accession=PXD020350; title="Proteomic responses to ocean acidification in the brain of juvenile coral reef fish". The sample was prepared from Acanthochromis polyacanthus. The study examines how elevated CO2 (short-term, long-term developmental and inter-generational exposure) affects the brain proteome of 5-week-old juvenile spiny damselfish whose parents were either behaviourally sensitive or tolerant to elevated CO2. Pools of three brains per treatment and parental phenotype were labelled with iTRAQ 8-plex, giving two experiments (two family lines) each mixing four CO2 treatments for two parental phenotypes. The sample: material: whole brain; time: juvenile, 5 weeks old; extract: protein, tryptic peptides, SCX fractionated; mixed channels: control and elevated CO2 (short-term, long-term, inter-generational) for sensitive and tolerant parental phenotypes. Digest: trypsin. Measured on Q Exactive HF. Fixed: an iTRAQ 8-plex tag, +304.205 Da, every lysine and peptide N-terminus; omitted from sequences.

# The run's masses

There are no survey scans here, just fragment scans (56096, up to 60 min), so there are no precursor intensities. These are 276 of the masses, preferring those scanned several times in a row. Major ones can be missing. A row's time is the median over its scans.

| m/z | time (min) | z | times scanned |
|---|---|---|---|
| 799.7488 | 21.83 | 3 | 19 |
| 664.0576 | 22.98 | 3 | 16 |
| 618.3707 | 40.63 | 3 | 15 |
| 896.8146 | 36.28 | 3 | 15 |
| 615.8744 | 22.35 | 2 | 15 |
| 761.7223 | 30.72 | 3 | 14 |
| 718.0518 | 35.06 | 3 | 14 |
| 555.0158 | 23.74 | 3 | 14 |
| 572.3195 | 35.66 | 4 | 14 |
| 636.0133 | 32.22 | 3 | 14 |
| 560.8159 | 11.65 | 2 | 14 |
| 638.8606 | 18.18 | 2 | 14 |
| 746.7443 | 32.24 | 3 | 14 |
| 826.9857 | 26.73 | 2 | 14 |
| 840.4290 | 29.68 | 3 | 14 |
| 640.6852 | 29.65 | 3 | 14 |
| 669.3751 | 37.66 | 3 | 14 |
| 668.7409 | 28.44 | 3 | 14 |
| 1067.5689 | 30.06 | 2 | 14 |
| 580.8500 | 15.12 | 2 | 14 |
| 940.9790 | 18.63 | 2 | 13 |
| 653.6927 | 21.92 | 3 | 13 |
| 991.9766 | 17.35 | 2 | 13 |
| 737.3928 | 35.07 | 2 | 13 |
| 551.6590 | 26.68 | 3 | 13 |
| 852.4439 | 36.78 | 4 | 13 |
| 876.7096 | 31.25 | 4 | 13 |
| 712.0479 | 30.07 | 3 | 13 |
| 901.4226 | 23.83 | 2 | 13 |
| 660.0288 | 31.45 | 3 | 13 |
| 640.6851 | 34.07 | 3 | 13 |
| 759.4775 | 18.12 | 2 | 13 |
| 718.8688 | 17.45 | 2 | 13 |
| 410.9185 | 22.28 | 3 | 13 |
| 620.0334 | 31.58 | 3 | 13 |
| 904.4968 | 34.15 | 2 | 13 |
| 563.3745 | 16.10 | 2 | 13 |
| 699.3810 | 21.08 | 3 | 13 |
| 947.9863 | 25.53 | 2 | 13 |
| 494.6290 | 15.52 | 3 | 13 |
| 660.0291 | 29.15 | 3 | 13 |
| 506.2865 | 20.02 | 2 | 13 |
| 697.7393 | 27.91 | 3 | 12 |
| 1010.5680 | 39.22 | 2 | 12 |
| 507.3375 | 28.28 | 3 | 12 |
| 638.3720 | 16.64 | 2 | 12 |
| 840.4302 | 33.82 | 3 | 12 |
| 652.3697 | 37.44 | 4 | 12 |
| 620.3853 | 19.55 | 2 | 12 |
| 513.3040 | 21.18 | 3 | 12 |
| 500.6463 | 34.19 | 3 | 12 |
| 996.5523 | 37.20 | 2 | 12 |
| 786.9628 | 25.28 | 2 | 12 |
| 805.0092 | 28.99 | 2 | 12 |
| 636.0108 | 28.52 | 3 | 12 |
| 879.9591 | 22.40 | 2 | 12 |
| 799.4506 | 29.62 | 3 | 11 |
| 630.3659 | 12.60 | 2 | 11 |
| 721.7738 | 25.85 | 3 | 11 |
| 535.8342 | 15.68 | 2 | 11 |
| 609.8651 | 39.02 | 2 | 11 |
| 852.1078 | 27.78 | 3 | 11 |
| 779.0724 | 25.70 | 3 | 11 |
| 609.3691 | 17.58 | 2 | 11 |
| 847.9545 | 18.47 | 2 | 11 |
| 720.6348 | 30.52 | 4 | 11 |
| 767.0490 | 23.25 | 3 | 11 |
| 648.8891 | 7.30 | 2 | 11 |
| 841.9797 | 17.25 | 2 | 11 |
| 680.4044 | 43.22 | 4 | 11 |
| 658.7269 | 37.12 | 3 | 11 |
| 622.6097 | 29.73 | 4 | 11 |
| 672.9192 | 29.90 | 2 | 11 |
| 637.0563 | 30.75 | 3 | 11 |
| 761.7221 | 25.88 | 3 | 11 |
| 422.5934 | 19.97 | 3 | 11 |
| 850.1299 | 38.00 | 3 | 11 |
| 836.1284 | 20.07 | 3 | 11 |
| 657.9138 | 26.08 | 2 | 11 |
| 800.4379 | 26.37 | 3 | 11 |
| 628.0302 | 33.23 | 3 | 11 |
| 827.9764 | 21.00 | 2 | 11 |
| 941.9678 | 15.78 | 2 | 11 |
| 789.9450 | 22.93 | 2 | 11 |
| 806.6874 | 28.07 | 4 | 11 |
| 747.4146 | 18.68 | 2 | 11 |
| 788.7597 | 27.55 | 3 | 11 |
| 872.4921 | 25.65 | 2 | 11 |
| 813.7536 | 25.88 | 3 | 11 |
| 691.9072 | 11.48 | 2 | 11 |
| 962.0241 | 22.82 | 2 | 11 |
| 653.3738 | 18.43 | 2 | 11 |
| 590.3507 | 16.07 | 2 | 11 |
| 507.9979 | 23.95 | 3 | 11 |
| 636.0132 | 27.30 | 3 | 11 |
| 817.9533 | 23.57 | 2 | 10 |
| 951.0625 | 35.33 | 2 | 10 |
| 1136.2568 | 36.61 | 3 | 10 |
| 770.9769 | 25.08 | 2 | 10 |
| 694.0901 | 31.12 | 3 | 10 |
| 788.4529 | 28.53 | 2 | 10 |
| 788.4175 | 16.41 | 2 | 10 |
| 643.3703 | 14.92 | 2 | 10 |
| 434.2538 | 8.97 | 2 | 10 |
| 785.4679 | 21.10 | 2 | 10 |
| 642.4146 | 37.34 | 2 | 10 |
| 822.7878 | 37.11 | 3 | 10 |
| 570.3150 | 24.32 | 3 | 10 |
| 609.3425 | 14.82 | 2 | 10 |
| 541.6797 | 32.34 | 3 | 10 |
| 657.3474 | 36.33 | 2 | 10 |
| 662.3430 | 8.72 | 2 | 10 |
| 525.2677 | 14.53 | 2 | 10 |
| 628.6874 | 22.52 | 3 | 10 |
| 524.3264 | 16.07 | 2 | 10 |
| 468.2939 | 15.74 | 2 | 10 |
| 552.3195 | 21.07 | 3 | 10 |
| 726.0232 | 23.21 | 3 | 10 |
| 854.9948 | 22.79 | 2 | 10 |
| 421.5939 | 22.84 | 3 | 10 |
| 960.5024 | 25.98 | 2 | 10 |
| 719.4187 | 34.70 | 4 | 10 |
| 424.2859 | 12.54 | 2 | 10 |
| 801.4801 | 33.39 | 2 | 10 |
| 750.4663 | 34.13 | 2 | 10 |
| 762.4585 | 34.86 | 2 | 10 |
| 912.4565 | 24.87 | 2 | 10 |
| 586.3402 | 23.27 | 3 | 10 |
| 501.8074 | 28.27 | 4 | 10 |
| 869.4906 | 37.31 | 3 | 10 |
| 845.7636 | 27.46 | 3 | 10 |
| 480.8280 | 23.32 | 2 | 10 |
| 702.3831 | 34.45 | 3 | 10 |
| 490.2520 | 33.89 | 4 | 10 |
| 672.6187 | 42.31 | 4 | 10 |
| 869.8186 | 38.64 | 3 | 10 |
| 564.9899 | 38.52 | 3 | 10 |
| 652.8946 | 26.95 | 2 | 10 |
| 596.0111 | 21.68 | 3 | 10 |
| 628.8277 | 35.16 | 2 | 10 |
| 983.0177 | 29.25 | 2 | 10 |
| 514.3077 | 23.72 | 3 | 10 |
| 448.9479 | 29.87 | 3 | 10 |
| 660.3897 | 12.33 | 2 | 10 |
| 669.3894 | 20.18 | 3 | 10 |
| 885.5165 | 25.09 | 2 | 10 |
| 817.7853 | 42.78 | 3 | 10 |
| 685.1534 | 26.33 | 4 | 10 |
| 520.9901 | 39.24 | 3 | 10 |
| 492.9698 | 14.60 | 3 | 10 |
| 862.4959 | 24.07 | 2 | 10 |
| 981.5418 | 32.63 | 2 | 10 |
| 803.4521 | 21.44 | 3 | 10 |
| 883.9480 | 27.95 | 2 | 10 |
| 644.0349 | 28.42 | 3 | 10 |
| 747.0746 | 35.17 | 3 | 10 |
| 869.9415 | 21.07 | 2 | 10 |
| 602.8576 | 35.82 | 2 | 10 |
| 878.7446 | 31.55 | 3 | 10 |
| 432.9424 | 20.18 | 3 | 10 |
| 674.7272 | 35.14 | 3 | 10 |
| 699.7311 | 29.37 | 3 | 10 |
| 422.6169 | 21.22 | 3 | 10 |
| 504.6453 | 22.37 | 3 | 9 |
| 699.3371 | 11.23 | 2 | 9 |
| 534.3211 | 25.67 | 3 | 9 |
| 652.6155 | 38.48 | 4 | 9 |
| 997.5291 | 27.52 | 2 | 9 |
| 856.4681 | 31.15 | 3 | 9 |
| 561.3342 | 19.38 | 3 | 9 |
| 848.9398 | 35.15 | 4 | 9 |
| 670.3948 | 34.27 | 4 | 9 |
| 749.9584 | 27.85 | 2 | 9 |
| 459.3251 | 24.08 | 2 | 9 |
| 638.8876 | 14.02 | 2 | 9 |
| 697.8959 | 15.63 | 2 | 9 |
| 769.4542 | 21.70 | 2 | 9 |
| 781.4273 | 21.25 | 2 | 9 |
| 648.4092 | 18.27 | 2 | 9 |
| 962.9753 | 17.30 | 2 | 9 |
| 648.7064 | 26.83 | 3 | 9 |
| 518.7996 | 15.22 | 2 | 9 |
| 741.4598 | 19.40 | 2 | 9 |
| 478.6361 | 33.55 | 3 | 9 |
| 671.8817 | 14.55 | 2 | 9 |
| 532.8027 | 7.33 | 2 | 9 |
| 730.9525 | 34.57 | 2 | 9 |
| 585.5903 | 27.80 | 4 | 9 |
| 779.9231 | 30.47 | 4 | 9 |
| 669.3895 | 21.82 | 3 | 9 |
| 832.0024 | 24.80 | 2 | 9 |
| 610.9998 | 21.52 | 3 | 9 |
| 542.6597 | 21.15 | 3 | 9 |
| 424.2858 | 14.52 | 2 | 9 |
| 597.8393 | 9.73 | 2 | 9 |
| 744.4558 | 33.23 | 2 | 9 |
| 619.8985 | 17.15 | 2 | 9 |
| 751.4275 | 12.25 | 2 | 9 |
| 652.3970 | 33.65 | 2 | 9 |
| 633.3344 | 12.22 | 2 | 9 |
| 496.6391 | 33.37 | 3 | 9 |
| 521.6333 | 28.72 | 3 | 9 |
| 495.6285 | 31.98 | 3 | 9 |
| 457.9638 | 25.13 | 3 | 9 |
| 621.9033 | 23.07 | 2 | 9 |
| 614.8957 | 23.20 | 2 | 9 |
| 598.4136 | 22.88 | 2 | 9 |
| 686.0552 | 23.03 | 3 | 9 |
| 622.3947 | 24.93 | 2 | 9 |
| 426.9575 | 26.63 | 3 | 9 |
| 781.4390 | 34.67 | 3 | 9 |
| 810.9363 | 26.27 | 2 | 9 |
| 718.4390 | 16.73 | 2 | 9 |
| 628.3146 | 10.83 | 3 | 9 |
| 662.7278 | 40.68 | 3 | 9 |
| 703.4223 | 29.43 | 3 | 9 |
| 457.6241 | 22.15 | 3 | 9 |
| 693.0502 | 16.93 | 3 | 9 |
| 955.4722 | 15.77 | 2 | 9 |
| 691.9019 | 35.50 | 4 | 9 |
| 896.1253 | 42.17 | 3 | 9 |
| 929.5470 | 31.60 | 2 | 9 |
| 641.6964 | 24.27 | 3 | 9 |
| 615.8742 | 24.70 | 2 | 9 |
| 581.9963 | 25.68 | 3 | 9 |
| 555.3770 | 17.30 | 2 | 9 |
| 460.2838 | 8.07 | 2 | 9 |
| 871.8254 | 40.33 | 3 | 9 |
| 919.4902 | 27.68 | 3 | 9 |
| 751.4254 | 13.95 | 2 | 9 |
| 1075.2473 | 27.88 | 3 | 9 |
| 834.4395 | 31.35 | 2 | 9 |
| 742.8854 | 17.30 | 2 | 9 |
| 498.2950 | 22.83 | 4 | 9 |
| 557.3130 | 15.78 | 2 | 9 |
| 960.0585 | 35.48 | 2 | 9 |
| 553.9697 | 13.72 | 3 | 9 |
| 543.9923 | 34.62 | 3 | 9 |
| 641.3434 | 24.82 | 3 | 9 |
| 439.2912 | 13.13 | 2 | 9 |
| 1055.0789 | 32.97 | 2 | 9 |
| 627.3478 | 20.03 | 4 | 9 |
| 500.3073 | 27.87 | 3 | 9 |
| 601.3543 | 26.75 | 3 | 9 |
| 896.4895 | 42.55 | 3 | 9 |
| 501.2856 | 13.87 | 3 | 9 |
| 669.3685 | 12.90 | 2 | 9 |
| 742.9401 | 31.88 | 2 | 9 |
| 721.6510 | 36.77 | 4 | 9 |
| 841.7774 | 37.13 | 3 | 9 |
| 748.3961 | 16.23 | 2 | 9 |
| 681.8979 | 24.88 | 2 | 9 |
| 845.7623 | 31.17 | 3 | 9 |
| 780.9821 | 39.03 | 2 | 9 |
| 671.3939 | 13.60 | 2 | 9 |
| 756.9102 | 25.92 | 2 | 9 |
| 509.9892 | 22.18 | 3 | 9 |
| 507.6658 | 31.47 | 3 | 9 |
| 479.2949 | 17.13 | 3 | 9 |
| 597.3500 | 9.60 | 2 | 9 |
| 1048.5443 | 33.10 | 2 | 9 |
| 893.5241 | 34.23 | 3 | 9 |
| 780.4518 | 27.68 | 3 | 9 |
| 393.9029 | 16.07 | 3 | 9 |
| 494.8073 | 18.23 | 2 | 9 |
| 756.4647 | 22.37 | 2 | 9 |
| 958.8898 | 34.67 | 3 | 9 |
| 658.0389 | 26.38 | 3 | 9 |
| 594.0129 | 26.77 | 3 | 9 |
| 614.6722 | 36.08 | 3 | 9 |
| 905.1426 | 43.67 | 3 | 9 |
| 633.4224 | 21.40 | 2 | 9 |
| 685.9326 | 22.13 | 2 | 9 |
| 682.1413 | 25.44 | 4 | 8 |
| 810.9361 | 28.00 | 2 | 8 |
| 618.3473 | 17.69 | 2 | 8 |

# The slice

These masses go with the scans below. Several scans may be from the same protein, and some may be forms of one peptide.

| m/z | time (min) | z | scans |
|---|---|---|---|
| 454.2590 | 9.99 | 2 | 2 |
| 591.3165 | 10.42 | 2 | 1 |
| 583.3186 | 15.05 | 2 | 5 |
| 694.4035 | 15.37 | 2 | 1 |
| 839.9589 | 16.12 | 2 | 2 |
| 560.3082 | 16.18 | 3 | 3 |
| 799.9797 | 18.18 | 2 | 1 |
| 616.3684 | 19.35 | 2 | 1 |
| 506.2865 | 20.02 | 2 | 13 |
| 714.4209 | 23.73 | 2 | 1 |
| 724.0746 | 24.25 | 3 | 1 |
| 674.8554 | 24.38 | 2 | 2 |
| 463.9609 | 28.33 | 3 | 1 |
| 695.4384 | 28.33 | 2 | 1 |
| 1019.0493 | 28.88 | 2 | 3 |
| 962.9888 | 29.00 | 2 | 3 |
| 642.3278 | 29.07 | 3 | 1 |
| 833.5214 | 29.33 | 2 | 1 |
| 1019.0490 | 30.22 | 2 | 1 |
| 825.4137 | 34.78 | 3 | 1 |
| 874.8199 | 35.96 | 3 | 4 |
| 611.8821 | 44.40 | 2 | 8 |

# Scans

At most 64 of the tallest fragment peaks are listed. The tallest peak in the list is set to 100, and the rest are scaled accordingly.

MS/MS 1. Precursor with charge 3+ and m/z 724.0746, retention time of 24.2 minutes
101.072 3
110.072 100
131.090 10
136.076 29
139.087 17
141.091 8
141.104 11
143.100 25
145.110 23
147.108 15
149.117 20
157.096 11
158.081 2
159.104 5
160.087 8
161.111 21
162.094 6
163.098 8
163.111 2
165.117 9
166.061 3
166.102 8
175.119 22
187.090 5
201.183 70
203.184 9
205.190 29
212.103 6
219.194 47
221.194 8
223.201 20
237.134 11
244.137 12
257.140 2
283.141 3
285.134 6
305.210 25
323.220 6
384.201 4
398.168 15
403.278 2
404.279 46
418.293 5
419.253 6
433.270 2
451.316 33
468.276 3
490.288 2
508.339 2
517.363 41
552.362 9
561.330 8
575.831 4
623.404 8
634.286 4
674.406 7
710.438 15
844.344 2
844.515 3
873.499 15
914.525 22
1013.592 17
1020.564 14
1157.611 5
Peak assignments:
y1 451.316
y2 552.362
y3 623.404
y4 710.438
y5 873.499
y6 1020.564
y7 1157.611
b1 404.279
b2 517.363
b6 914.525
b7 1013.592
b8(2+) 575.831
int PNA 283.141
int VHF 384.201
int FYS 398.168
imm. H 110.072
imm. Y 136.076
tag ion 305.210
Best hit: VIPNADVHFYSATK (confident, 99%)
From: Dehydrogenase/reductase SDR family member 11 (A0A3Q1EE37)

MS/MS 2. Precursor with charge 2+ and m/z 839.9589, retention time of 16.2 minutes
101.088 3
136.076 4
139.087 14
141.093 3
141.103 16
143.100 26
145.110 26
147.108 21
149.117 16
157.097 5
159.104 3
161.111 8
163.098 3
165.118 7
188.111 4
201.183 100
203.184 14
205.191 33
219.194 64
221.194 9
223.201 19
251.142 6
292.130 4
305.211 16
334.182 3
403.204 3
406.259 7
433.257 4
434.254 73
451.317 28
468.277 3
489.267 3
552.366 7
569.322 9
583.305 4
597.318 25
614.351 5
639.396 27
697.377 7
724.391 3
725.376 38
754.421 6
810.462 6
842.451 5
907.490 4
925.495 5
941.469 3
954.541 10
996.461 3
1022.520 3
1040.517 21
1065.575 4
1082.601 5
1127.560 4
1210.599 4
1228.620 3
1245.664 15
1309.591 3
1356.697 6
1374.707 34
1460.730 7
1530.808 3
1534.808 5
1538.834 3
Peak assignments:
y1 451.317
y2 552.366
y3 639.396
y4 754.421
y6 954.541
y7 1082.601
y8 1245.664
b1 434.254
b2 597.318
b3 725.376
b5 925.495
b6 1040.517
b7 1127.560
y7-NH3 1065.575
b5-H2O 907.490
b6-H2O 1022.520
b8-H2O 1210.599
a1 406.259
a2 569.322
a3 697.377
imm. Y 136.076
tag ion 305.211
Best hit: EYQLSDSTK (confident, 99%)
From: Guanine nucleotide-binding protein subunit alpha (A0A3Q1EYS3)

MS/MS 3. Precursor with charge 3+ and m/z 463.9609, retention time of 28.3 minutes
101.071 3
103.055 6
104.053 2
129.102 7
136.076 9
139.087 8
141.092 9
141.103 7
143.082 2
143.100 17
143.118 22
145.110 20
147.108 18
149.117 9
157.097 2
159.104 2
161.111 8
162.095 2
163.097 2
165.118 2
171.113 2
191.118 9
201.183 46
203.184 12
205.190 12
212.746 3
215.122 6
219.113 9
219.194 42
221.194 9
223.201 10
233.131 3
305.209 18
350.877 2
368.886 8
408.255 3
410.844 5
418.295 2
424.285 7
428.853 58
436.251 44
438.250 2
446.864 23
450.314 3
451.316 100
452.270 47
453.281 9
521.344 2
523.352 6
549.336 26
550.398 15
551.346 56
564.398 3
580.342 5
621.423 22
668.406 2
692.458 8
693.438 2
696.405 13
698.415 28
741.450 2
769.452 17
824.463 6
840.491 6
Peak assignments:
y1 451.316
y3 621.423
y4 692.458
b2 551.346
b3 698.415
b4 769.452
b5 840.491
a1 424.285
a2 523.352
tag ion 305.209
Best hit: FVFAAVK (confident, 99%)
From: Guanine nucleotide-binding protein subunit alpha (A0A3Q1EYS3)

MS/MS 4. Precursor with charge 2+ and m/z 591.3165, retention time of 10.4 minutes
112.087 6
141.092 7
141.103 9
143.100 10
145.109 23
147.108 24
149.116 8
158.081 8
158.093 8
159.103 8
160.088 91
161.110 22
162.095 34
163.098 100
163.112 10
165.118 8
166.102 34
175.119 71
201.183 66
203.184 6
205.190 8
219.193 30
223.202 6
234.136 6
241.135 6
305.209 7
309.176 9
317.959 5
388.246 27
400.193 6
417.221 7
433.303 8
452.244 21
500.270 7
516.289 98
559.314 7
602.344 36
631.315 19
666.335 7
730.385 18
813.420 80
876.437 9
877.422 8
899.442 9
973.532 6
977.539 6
Peak assignments:
y1 175.119
y4 417.221
y5 516.289
y6 631.315
y7 730.385
b1 452.244
y1-NH3 158.093
y4-NH3 400.193
b3-CH4SO 602.344
precursor-CH4SO(2+) 559.314
imm. R-NH3 112.087
Best hit: M[Oxidation]VDVGGQR (confident, 99%)
From: Guanine nucleotide-binding protein subunit alpha (A0A3Q1EYS3)

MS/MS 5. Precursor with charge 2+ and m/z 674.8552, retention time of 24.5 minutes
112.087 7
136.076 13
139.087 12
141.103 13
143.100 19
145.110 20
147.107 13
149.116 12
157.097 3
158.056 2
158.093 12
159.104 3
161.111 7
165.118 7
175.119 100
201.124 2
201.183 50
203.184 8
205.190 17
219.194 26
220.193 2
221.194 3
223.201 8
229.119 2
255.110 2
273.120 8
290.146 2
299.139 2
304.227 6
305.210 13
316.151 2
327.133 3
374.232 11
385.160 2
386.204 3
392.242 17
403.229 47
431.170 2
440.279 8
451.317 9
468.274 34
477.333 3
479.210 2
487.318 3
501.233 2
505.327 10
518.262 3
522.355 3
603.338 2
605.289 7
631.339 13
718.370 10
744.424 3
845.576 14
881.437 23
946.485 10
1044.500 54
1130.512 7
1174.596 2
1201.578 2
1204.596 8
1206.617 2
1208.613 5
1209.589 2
Peak assignments:
y1 175.119
y2 290.146
y3 403.229
y4 518.262
y5 605.289
y6 718.370
y7 881.437
b1 468.274
b2 631.339
b3 744.424
b5 946.485
b7 1174.596
y1-NH3 158.093
y2-NH3 273.120
y3-NH3 386.204
y4-NH3 501.233
a1 440.279
int LS 201.124
int DL 229.119
int LSD 316.151
int YLSD 479.210
imm. R-NH3 112.087
imm. Y 136.076
tag ion 305.210
Best hit: YYLSDLDR (possible, 50%); or YYLSDIDR (possible, 50%)
I/L variants: identical fragment masses.
From: Guanine nucleotide-binding protein subunit alpha (A0A3Q1EYS3)

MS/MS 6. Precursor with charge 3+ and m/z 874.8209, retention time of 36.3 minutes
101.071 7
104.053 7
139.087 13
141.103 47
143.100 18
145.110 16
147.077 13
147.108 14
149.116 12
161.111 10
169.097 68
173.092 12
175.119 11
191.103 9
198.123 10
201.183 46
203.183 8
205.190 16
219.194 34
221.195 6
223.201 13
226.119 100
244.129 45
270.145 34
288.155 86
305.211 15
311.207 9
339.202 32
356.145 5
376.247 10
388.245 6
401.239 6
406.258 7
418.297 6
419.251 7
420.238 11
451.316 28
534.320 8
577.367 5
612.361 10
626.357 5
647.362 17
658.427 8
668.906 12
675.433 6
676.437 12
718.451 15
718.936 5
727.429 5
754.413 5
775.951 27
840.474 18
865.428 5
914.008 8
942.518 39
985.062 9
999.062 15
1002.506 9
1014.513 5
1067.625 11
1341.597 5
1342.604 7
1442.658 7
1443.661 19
Peak assignments:
y2 191.103
y3 288.155
y4 401.239
y6 626.357
b1 406.258
b4 1067.625
b4(2+) 534.320
b6(2+) 612.361
b7(2+) 668.906
b9(2+) 775.951
b10(2+) 840.474
b11(2+) 914.008
b12(2+) 942.518
b13(2+) 999.062
y2-H2O 173.092
y3-H2O 270.145
int LPQ 339.202
imm. Q 101.071
tag ion 305.211
Best hit: TNKDGVLVDEFGLPQIPAT (confident, 99%)
From: Charged multivesicular body protein 5 (A0A3Q1H1N1)

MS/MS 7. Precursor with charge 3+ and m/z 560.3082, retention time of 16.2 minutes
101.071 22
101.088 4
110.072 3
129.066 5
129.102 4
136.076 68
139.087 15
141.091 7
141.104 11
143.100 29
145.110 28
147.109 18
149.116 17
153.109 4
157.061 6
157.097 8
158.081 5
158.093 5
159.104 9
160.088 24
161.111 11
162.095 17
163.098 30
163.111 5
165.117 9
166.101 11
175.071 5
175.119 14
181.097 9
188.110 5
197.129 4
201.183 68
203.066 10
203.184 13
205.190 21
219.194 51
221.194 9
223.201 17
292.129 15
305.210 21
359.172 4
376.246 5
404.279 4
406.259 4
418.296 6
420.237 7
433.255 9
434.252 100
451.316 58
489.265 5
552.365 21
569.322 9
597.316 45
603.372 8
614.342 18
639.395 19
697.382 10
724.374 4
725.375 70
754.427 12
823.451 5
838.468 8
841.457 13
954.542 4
Same neutral mass as scan 2, in a different charge state and at about the same time. Shared peaks include that scan's b1, b2, b3, y1, y2, y3, y4 and y6.
Peak assignments:
y1 451.316
y2 552.365
y3 639.395
y4 754.427
y5 841.457
y6 954.542
b1 434.252
b2 597.316
b3 725.375
b4 838.468
y5-H2O 823.451
a1 406.259
a2 569.322
a3 697.382
int SD-CO 175.071
int SD 203.066
int YQ 292.129
imm. Q 101.071
imm. Y 136.076
tag ion 305.210
Best hit: EYQLSDSTK (confident, 99%)
From: Guanine nucleotide-binding protein subunit alpha (A0A3Q1EYS3)

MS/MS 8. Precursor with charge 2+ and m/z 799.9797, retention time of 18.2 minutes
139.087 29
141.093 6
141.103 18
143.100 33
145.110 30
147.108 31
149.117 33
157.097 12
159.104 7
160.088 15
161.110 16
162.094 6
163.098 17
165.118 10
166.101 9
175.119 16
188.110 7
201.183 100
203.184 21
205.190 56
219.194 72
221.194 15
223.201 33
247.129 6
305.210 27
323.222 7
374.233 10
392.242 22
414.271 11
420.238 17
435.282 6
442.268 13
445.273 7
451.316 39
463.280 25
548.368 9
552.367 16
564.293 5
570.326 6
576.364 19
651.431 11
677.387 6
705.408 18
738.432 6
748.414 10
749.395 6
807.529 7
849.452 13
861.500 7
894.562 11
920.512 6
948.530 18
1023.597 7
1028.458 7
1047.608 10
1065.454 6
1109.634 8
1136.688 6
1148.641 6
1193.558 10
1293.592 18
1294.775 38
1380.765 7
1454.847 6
Peak assignments:
y1 451.316
y2 552.367
y3 651.431
y5 807.529
y6 894.562
y7 1023.597
y8 1136.688
b1 392.242
b2 463.280
b3 576.364
b4 705.408
b6 849.452
b7 948.530
b8 1047.608
b9 1148.641
b2-H2O 445.273
a2 435.282
a3 548.368
tag ion 305.210
Best hit: SAIESGVVTK (confident, 99%)
From: MAGUK p55 scaffold protein 2b (A0A3Q1GHZ6)

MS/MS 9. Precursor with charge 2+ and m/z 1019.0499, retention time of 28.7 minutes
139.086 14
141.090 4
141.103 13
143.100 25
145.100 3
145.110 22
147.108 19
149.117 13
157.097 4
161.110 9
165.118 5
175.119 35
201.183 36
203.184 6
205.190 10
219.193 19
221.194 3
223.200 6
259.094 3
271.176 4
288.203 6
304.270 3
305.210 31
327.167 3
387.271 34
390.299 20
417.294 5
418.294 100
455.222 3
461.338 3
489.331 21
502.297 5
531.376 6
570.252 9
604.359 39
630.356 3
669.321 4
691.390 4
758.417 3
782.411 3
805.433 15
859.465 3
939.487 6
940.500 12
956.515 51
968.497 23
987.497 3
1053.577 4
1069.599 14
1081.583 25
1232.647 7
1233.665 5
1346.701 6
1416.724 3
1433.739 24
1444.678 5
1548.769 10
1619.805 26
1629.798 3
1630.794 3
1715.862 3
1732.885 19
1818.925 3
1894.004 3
Peak assignments:
y1 175.119
y2 288.203
y3 387.271
y4 502.297
y5 630.356
y6 758.417
y7 859.465
y8 956.515
y9 1069.599
y10 1232.647
y11 1346.701
y12 1433.739
y13 1548.769
y14 1619.805
b1 418.294
b2 489.331
b3 604.359
b4 691.390
b5 805.433
b6 968.497
b7 1081.583
y2-NH3 271.176
y8-NH3 939.487
y12-NH3 1416.724
b13-NH3 1732.885
a1 390.299
a2 461.338
a6 940.500
int PTQ 327.167
int PTQQ 455.222
int PTQQD 570.252
int PTQQDV 669.321
tag ion 305.210
Best hit: IADSNYLPTQQDVLR (confident, 99%)
From: Guanine nucleotide-binding protein subunit alpha (A0A3Q1EYS3)

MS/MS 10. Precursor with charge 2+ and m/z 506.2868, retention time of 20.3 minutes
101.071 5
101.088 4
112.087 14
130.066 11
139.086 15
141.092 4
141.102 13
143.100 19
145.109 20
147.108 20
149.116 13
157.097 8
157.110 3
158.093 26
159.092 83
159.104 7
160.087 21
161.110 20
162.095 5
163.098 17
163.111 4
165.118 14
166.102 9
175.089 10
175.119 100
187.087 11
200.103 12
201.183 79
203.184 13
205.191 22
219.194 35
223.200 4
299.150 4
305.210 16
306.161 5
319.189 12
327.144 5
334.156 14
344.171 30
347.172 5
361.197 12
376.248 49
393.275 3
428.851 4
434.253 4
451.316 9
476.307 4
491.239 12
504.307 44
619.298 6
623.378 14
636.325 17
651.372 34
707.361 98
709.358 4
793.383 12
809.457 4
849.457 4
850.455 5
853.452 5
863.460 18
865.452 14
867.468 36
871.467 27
Peak assignments: -
Best hit: none found

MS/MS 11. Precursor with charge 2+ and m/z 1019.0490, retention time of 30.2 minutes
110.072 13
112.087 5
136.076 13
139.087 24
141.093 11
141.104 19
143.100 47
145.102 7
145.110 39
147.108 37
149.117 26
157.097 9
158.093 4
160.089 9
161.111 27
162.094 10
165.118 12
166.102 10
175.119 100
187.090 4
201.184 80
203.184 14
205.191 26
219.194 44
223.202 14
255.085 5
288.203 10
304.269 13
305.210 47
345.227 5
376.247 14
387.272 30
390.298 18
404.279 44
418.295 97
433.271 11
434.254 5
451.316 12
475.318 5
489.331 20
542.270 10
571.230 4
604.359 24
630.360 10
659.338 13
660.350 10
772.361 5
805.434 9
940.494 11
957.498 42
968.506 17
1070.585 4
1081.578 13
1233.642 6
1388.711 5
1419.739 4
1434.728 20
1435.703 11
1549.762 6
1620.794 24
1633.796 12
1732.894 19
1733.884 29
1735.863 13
Same precursor as scan 9, but 2 min later. Shared peaks include scan 9's b3, b5, b6, b7, y1, y2, y3 and y5.
Peak assignments:
y1 175.119
y2 288.203
y3 387.272
y5 630.360
b1 418.295
b2 489.331
b3 604.359
b5 805.434
b6 968.506
b7 1081.578
y1-NH3 158.093
b12-NH3 1633.796
b13-NH3 1732.894
a1 390.298
imm. R-NH3 112.087
imm. Y 136.076
tag ion 305.210
b13-NH3 13C 1733.884
Best hit: IADSNYLPTQQDVLR (confident, 99%)
From: Guanine nucleotide-binding protein subunit alpha (A0A3Q1EYS3)

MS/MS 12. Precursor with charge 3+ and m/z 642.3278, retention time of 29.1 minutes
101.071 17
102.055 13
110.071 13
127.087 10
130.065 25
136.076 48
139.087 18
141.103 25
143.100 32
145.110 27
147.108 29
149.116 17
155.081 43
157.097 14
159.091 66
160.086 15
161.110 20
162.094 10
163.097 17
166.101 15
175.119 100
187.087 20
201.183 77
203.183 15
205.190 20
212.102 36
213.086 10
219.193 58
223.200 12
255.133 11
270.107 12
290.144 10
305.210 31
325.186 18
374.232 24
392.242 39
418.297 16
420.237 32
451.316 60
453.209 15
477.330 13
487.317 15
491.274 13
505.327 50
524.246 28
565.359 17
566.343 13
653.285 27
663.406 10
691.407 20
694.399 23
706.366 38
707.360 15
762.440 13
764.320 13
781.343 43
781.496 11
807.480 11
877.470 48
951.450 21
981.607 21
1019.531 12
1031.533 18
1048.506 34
Peak assignments:
y1 175.119
y2 290.144
y3 453.209
y4 524.246
y5 653.285
y6 781.343
y8 951.450
y9 1048.506
b1 392.242
b2 505.327
b3 691.407
b4 762.440
b5 877.470
b7 1031.533
y6-NH3 764.320
b2-H2O 487.317
a2 477.330
a3 663.406
int DPG 270.107
imm. Q 101.071
imm. E 102.055
imm. Y 136.076
imm. W 159.091
tag ion 305.210
Best hit: SLWADPGIQEAYDR (confident, 99%)
From: Guanine nucleotide-binding protein subunit alpha (A0A3Q1EYS3)

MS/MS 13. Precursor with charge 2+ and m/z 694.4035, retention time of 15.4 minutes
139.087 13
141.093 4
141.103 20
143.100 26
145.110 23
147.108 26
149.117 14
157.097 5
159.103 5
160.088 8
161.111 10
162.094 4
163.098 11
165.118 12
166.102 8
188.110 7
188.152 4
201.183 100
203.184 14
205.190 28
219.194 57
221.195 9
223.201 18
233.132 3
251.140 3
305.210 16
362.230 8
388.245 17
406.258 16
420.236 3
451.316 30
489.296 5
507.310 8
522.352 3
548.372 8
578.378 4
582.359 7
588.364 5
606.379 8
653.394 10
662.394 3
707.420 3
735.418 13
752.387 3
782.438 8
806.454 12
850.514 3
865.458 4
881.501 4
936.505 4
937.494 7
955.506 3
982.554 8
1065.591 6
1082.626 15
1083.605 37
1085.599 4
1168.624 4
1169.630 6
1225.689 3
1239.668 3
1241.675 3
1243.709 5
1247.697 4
Peak assignments:
y1 451.316
y2 582.359
y3 653.394
y4 782.438
y5 881.501
y6 982.554
b1 406.258
b2 507.310
b3 606.379
b4 735.418
b5 806.454
b6 937.494
b2-H2O 489.296
b3-H2O 588.364
a3 578.378
a4 707.420
tag ion 305.210
Best hit: TTVEAMK (confident, 99%)
From: Charged multivesicular body protein 5 (A0A3Q1H1N1)

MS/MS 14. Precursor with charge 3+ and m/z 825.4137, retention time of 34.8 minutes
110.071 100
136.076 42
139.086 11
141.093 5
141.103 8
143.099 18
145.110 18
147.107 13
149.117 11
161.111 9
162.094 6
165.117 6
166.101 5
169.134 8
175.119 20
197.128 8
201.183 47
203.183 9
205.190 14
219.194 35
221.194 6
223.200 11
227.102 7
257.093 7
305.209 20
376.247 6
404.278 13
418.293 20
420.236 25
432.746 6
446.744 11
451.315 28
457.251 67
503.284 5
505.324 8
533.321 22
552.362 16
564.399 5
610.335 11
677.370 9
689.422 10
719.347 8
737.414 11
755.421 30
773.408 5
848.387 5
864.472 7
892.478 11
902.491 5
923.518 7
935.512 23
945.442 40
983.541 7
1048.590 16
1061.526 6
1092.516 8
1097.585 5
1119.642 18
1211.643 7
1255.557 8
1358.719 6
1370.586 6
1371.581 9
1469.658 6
Peak assignments:
y1 175.119
y4 457.251
y6 719.347
y7 848.387
y8 945.442
y9 1092.516
y10 1255.557
y11 1370.586
y12 1469.658
b1 418.293
b2 505.324
b4 755.421
b5 892.478
b5(2+) 446.744
b6(2+) 503.284
b8(2+) 610.335
b4-H2O 737.414
int PE 227.102
imm. H 110.071
imm. Y 136.076
tag ion 305.209
y11 13C 1371.581
Best hit: ISYSHLVDYFPEFDGPQR (confident, 99%)
From: Guanine nucleotide-binding protein subunit alpha (A0A3Q1EYS3)

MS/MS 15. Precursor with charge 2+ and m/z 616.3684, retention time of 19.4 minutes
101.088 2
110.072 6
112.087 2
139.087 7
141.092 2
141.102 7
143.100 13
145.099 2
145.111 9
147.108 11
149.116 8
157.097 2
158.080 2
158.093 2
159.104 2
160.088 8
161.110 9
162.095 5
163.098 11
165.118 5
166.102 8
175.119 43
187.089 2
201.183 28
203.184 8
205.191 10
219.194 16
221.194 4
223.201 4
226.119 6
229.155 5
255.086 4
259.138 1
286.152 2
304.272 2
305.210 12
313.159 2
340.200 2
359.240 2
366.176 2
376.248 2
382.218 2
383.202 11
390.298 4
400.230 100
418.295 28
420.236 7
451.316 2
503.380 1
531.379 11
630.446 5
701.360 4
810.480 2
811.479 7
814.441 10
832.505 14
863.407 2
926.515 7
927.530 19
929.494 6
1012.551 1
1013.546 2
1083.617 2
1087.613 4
Peak assignments:
y1 175.119
y3 400.230
y6 701.360
y7 814.441
b1 418.295
b2 531.379
b3 630.446
b5 832.505
y1-NH3 158.093
y2-NH3 286.152
y3-H2O 382.218
y3-NH3 383.202
a1 390.298
a2 503.380
int PQ 226.119
imm. R-NH3 112.087
tag ion 305.210
Best hit: LLVSDPQR (confident, 98%)
From: MAGUK p55 scaffold protein 2b (A0A3Q1GHZ6)

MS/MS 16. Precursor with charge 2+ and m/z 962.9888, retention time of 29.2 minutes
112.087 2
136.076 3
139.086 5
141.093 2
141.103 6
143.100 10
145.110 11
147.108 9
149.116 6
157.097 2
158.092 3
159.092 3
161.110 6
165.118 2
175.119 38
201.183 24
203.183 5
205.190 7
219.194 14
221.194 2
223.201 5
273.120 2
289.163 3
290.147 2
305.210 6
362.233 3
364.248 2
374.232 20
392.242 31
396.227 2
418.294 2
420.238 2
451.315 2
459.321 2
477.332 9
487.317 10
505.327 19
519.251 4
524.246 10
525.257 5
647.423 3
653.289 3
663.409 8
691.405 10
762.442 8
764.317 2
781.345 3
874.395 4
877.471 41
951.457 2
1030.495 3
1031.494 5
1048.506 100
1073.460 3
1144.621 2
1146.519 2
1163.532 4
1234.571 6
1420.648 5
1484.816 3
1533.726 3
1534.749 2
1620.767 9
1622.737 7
The same neutral mass as scan 12, in a different charge state and at about the same time. The peaks in common include that scan's b5, y1, y2, y4, y5, y6, y8 and y9.
Peak assignments:
y1 175.119
y2 290.147
y4 524.246
y5 653.289
y6 781.345
y8 951.457
y9 1048.506
y10 1163.532
y11 1234.571
y12 1420.648
y13 1533.726
b1 392.242
b2 505.327
b3 691.405
b4 762.442
b5 877.471
b8 1144.621
y1-NH3 158.092
y2-NH3 273.120
y6-NH3 764.317
y9-H2O 1030.495
y10-NH3 1146.519
b2-H2O 487.317
a1 364.248
a2 477.332
a3 663.409
int PGIQ 396.227
imm. R-NH3 112.087
imm. Y 136.076
imm. W 159.092
tag ion 305.210
Best hit: SLWADPGIQEAYDR (confident, 99%)
From: Guanine nucleotide-binding protein subunit alpha (A0A3Q1EYS3)

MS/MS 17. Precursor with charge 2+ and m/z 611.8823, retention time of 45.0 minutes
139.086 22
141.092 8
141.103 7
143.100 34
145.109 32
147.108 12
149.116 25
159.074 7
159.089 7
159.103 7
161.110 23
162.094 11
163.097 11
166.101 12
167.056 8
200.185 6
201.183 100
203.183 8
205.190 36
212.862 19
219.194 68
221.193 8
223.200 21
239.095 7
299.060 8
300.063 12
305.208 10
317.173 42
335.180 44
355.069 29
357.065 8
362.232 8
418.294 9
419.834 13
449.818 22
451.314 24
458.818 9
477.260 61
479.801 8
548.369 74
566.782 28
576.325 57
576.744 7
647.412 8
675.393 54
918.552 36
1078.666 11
Peak assignments: -
Best hit: unidentified

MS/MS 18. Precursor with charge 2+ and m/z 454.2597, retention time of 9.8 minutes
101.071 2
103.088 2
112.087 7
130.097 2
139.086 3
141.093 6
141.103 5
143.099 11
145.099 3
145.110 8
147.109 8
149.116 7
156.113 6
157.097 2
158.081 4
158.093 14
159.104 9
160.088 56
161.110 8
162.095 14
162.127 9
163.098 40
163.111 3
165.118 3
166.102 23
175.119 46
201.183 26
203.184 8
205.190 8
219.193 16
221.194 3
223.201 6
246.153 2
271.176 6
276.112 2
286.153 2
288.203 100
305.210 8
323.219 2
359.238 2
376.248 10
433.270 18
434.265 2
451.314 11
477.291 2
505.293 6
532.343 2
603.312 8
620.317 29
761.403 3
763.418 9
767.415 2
Peak assignments: -
Best hit: not identified

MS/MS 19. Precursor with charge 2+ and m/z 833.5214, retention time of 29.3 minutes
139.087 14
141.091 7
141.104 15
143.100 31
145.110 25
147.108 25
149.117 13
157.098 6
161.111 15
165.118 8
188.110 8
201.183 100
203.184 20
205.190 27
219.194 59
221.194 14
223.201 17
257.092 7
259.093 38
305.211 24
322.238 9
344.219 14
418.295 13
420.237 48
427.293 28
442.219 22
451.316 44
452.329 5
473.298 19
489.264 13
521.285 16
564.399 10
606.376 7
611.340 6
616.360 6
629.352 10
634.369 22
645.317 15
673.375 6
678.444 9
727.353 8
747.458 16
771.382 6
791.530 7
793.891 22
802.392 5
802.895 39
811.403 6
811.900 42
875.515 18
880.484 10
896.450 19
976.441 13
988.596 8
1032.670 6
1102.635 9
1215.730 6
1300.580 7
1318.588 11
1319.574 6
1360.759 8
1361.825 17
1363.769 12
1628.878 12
Peak assignments:
y1 451.316
y2 564.399
y3 678.444
y4 791.530
y6 1032.670
b1 420.237
b2 521.285
b3 634.369
b4 747.458
b5 875.515
b6 988.596
b7 1102.635
b8 1215.730
b3-H2O 616.360
a3 606.376
tag ion 305.211
Best hit: DTILQLNLK (likely, 70%); or DTILQINLK (unlikely, 30%)
I/L variants: identical fragment masses.
From: Guanine nucleotide-binding protein subunit alpha (A0A3Q1EYS3)

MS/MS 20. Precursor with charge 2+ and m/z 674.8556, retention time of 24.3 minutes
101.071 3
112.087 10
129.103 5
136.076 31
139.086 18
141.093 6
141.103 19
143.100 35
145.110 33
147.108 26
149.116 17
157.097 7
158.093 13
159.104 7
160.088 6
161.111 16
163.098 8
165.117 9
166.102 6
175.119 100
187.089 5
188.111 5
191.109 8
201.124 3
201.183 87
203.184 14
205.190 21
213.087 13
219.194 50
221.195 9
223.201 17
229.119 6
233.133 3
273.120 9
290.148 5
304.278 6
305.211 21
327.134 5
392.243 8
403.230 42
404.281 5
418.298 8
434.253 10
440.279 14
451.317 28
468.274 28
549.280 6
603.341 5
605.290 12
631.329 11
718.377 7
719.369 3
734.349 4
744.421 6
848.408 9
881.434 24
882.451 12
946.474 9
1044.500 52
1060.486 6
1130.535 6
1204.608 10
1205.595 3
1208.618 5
Peak assignments:
y1 175.119
y2 290.148
y3 403.230
y5 605.290
y6 718.377
y7 881.434
b1 468.274
b2 631.329
b3 744.421
b5 946.474
y1-NH3 158.093
y2-NH3 273.120
a1 440.279
a2 603.341
imm. R-NH3 112.087
imm. Y 136.076
tag ion 305.211
Best hit: YYLSDLDR (possible, 50%); or YYLSDIDR (possible, 50%)
I/L variants: identical fragment masses.
From: Guanine nucleotide-binding protein subunit alpha (A0A3Q1EYS3)

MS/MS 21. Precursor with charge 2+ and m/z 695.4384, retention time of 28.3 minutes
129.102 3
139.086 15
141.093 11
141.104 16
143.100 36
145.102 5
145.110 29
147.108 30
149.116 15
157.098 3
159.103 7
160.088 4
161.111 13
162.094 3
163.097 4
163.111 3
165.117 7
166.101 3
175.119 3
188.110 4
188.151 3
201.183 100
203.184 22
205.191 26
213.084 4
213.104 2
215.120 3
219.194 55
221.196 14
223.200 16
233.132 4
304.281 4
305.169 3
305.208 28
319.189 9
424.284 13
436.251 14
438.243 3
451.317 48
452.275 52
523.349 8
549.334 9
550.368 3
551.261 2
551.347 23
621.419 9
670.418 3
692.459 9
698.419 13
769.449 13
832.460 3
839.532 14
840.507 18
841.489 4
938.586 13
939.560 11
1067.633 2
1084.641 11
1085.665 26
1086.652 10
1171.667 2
The same neutral mass as scan 3, at another charge and at about the same time. Shared peaks include that scan's b2, b3, b4, b5, y1, y3 and y4.
Peak assignments:
y1 451.317
y3 621.419
y4 692.459
y5 839.532
y6 938.586
b1 452.275
b2 551.347
b3 698.419
b4 769.449
b5 840.507
b6 939.560
a1 424.284
a2 523.349
a3 670.418
Best hit: FVFAAVK (confident, 99%)
From: Guanine nucleotide-binding protein subunit alpha (A0A3Q1EYS3)

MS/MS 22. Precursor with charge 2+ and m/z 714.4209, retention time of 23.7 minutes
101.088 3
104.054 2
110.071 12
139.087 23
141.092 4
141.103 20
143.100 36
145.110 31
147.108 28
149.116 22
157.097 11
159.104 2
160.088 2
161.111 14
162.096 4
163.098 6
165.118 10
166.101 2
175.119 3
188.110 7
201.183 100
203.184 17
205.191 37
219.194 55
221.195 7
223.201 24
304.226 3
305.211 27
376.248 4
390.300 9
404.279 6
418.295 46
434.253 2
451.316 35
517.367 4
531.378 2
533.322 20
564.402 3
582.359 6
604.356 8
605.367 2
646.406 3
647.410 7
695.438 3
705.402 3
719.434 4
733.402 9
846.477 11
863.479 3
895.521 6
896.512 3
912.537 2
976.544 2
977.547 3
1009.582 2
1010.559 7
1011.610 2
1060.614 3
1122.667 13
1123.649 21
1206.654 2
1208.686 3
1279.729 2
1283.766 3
Peak assignments:
y1 451.316
y2 582.359
y3 695.438
y5 895.521
y6 1010.559
b1 418.295
b2 533.322
b3 604.356
b4 733.402
b5 846.477
a1 390.300
a4 705.402
imm. M 104.054
tag ion 305.211
Best hit: LDAELMK (confident, 99%)
From: Charged multivesicular body protein 5 (A0A3Q1H1N1)

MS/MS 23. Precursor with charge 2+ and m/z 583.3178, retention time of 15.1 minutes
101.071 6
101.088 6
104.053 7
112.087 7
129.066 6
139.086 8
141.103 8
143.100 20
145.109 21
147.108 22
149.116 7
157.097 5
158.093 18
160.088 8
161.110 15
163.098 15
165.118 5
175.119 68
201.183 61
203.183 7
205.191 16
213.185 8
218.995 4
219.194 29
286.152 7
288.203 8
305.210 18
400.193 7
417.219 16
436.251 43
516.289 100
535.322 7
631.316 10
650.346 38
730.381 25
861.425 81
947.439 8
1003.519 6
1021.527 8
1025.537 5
Compared with scan 4, this peptide measures about 16.00 Da lighter. Recurring here: scan 4's y1, y4, y5, y6 and y7. Shifted by that mass: that scan's b1 to 436.251.
Peak assignments:
y1 175.119
y4 417.219
y5 516.289
y6 631.316
y7 730.381
b1 436.251
b2 535.322
b3 650.346
y1-NH3 158.093
y2-NH3 286.152
y4-NH3 400.193
int VG 157.097
imm. Q 101.071
imm. M 104.053
imm. R-NH3 112.087
tag ion 305.210
Best hit: MVDVGGQR (confident, 99%)
From: Guanine nucleotide-binding protein subunit alpha (A0A3Q1EYS3)

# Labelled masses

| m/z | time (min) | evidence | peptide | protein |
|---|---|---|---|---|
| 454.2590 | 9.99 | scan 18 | unassigned | - |
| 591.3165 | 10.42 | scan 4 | M[Oxidation]VDVGGQR | Guanine nucleotide-binding protein subunit alpha (A0A3Q1EYS3) |
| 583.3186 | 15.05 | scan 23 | MVDVGGQR | Guanine nucleotide-binding protein subunit alpha (A0A3Q1EYS3) |
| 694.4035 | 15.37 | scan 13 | TTVEAMK | Charged multivesicular body protein 5 (A0A3Q1H1N1) |
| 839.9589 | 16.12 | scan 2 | EYQLSDSTK | Guanine nucleotide-binding protein subunit alpha (A0A3Q1EYS3) |
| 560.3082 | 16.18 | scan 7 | EYQLSDSTK | Guanine nucleotide-binding protein subunit alpha (A0A3Q1EYS3) |
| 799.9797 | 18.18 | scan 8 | SAIESGVVTK | MAGUK p55 scaffold protein 2b (A0A3Q1GHZ6) |
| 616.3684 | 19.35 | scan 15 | LLVSDPQR | MAGUK p55 scaffold protein 2b (A0A3Q1GHZ6) |
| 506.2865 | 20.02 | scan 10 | unassigned | - |
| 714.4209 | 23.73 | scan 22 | LDAELMK | Charged multivesicular body protein 5 (A0A3Q1H1N1) |
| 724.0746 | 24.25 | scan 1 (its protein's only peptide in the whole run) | VIPNADVHFYSATK | Dehydrogenase/reductase SDR family member 11 (A0A3Q1EE37) (rests on one peptide) |
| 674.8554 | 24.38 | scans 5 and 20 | YYLSDLDR (I or L uncertain) | Guanine nucleotide-binding protein subunit alpha (A0A3Q1EYS3) |
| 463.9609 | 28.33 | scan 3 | FVFAAVK | Guanine nucleotide-binding protein subunit alpha (A0A3Q1EYS3) |
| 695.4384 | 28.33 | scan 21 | FVFAAVK | Guanine nucleotide-binding protein subunit alpha (A0A3Q1EYS3) |
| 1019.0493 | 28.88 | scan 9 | IADSNYLPTQQDVLR | Guanine nucleotide-binding protein subunit alpha (A0A3Q1EYS3) |
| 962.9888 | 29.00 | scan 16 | SLWADPGIQEAYDR | Guanine nucleotide-binding protein subunit alpha (A0A3Q1EYS3) |
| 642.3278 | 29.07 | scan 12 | SLWADPGIQEAYDR | Guanine nucleotide-binding protein subunit alpha (A0A3Q1EYS3) |
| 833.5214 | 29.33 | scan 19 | DTILQLNLK (I or L uncertain) | Guanine nucleotide-binding protein subunit alpha (A0A3Q1EYS3) |
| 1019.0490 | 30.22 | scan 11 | IADSNYLPTQQDVLR | Guanine nucleotide-binding protein subunit alpha (A0A3Q1EYS3) |
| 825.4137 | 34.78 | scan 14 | ISYSHLVDYFPEFDGPQR | Guanine nucleotide-binding protein subunit alpha (A0A3Q1EYS3) |
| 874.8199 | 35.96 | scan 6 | TNKDGVLVDEFGLPQIPAT | Charged multivesicular body protein 5 (A0A3Q1H1N1) |
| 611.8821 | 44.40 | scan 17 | unassigned | - |

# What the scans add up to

- Scans 2, 3, 4, 5, 7, 9, 11, 12, 14, 16, 19, 20, 21 and 23: 8 peptides of Guanine nucleotide-binding protein subunit alpha (A0A3Q1EYS3). These scans cover residues 134-147, 150-181, 203-210, 283-300 and 339-354 of its 359 residues.
- Scans 6, 13 and 22: 3 peptides of Charged multivesicular body protein 5 (A0A3Q1H1N1). These scans cover residues 38-44, 99-105 and 197-215 of its 215 residues.
- Scans 8 and 15: 2 peptides of MAGUK p55 scaffold protein 2b (A0A3Q1GHZ6). These scans cover residues 385-392 and 497-506 of its 567 residues.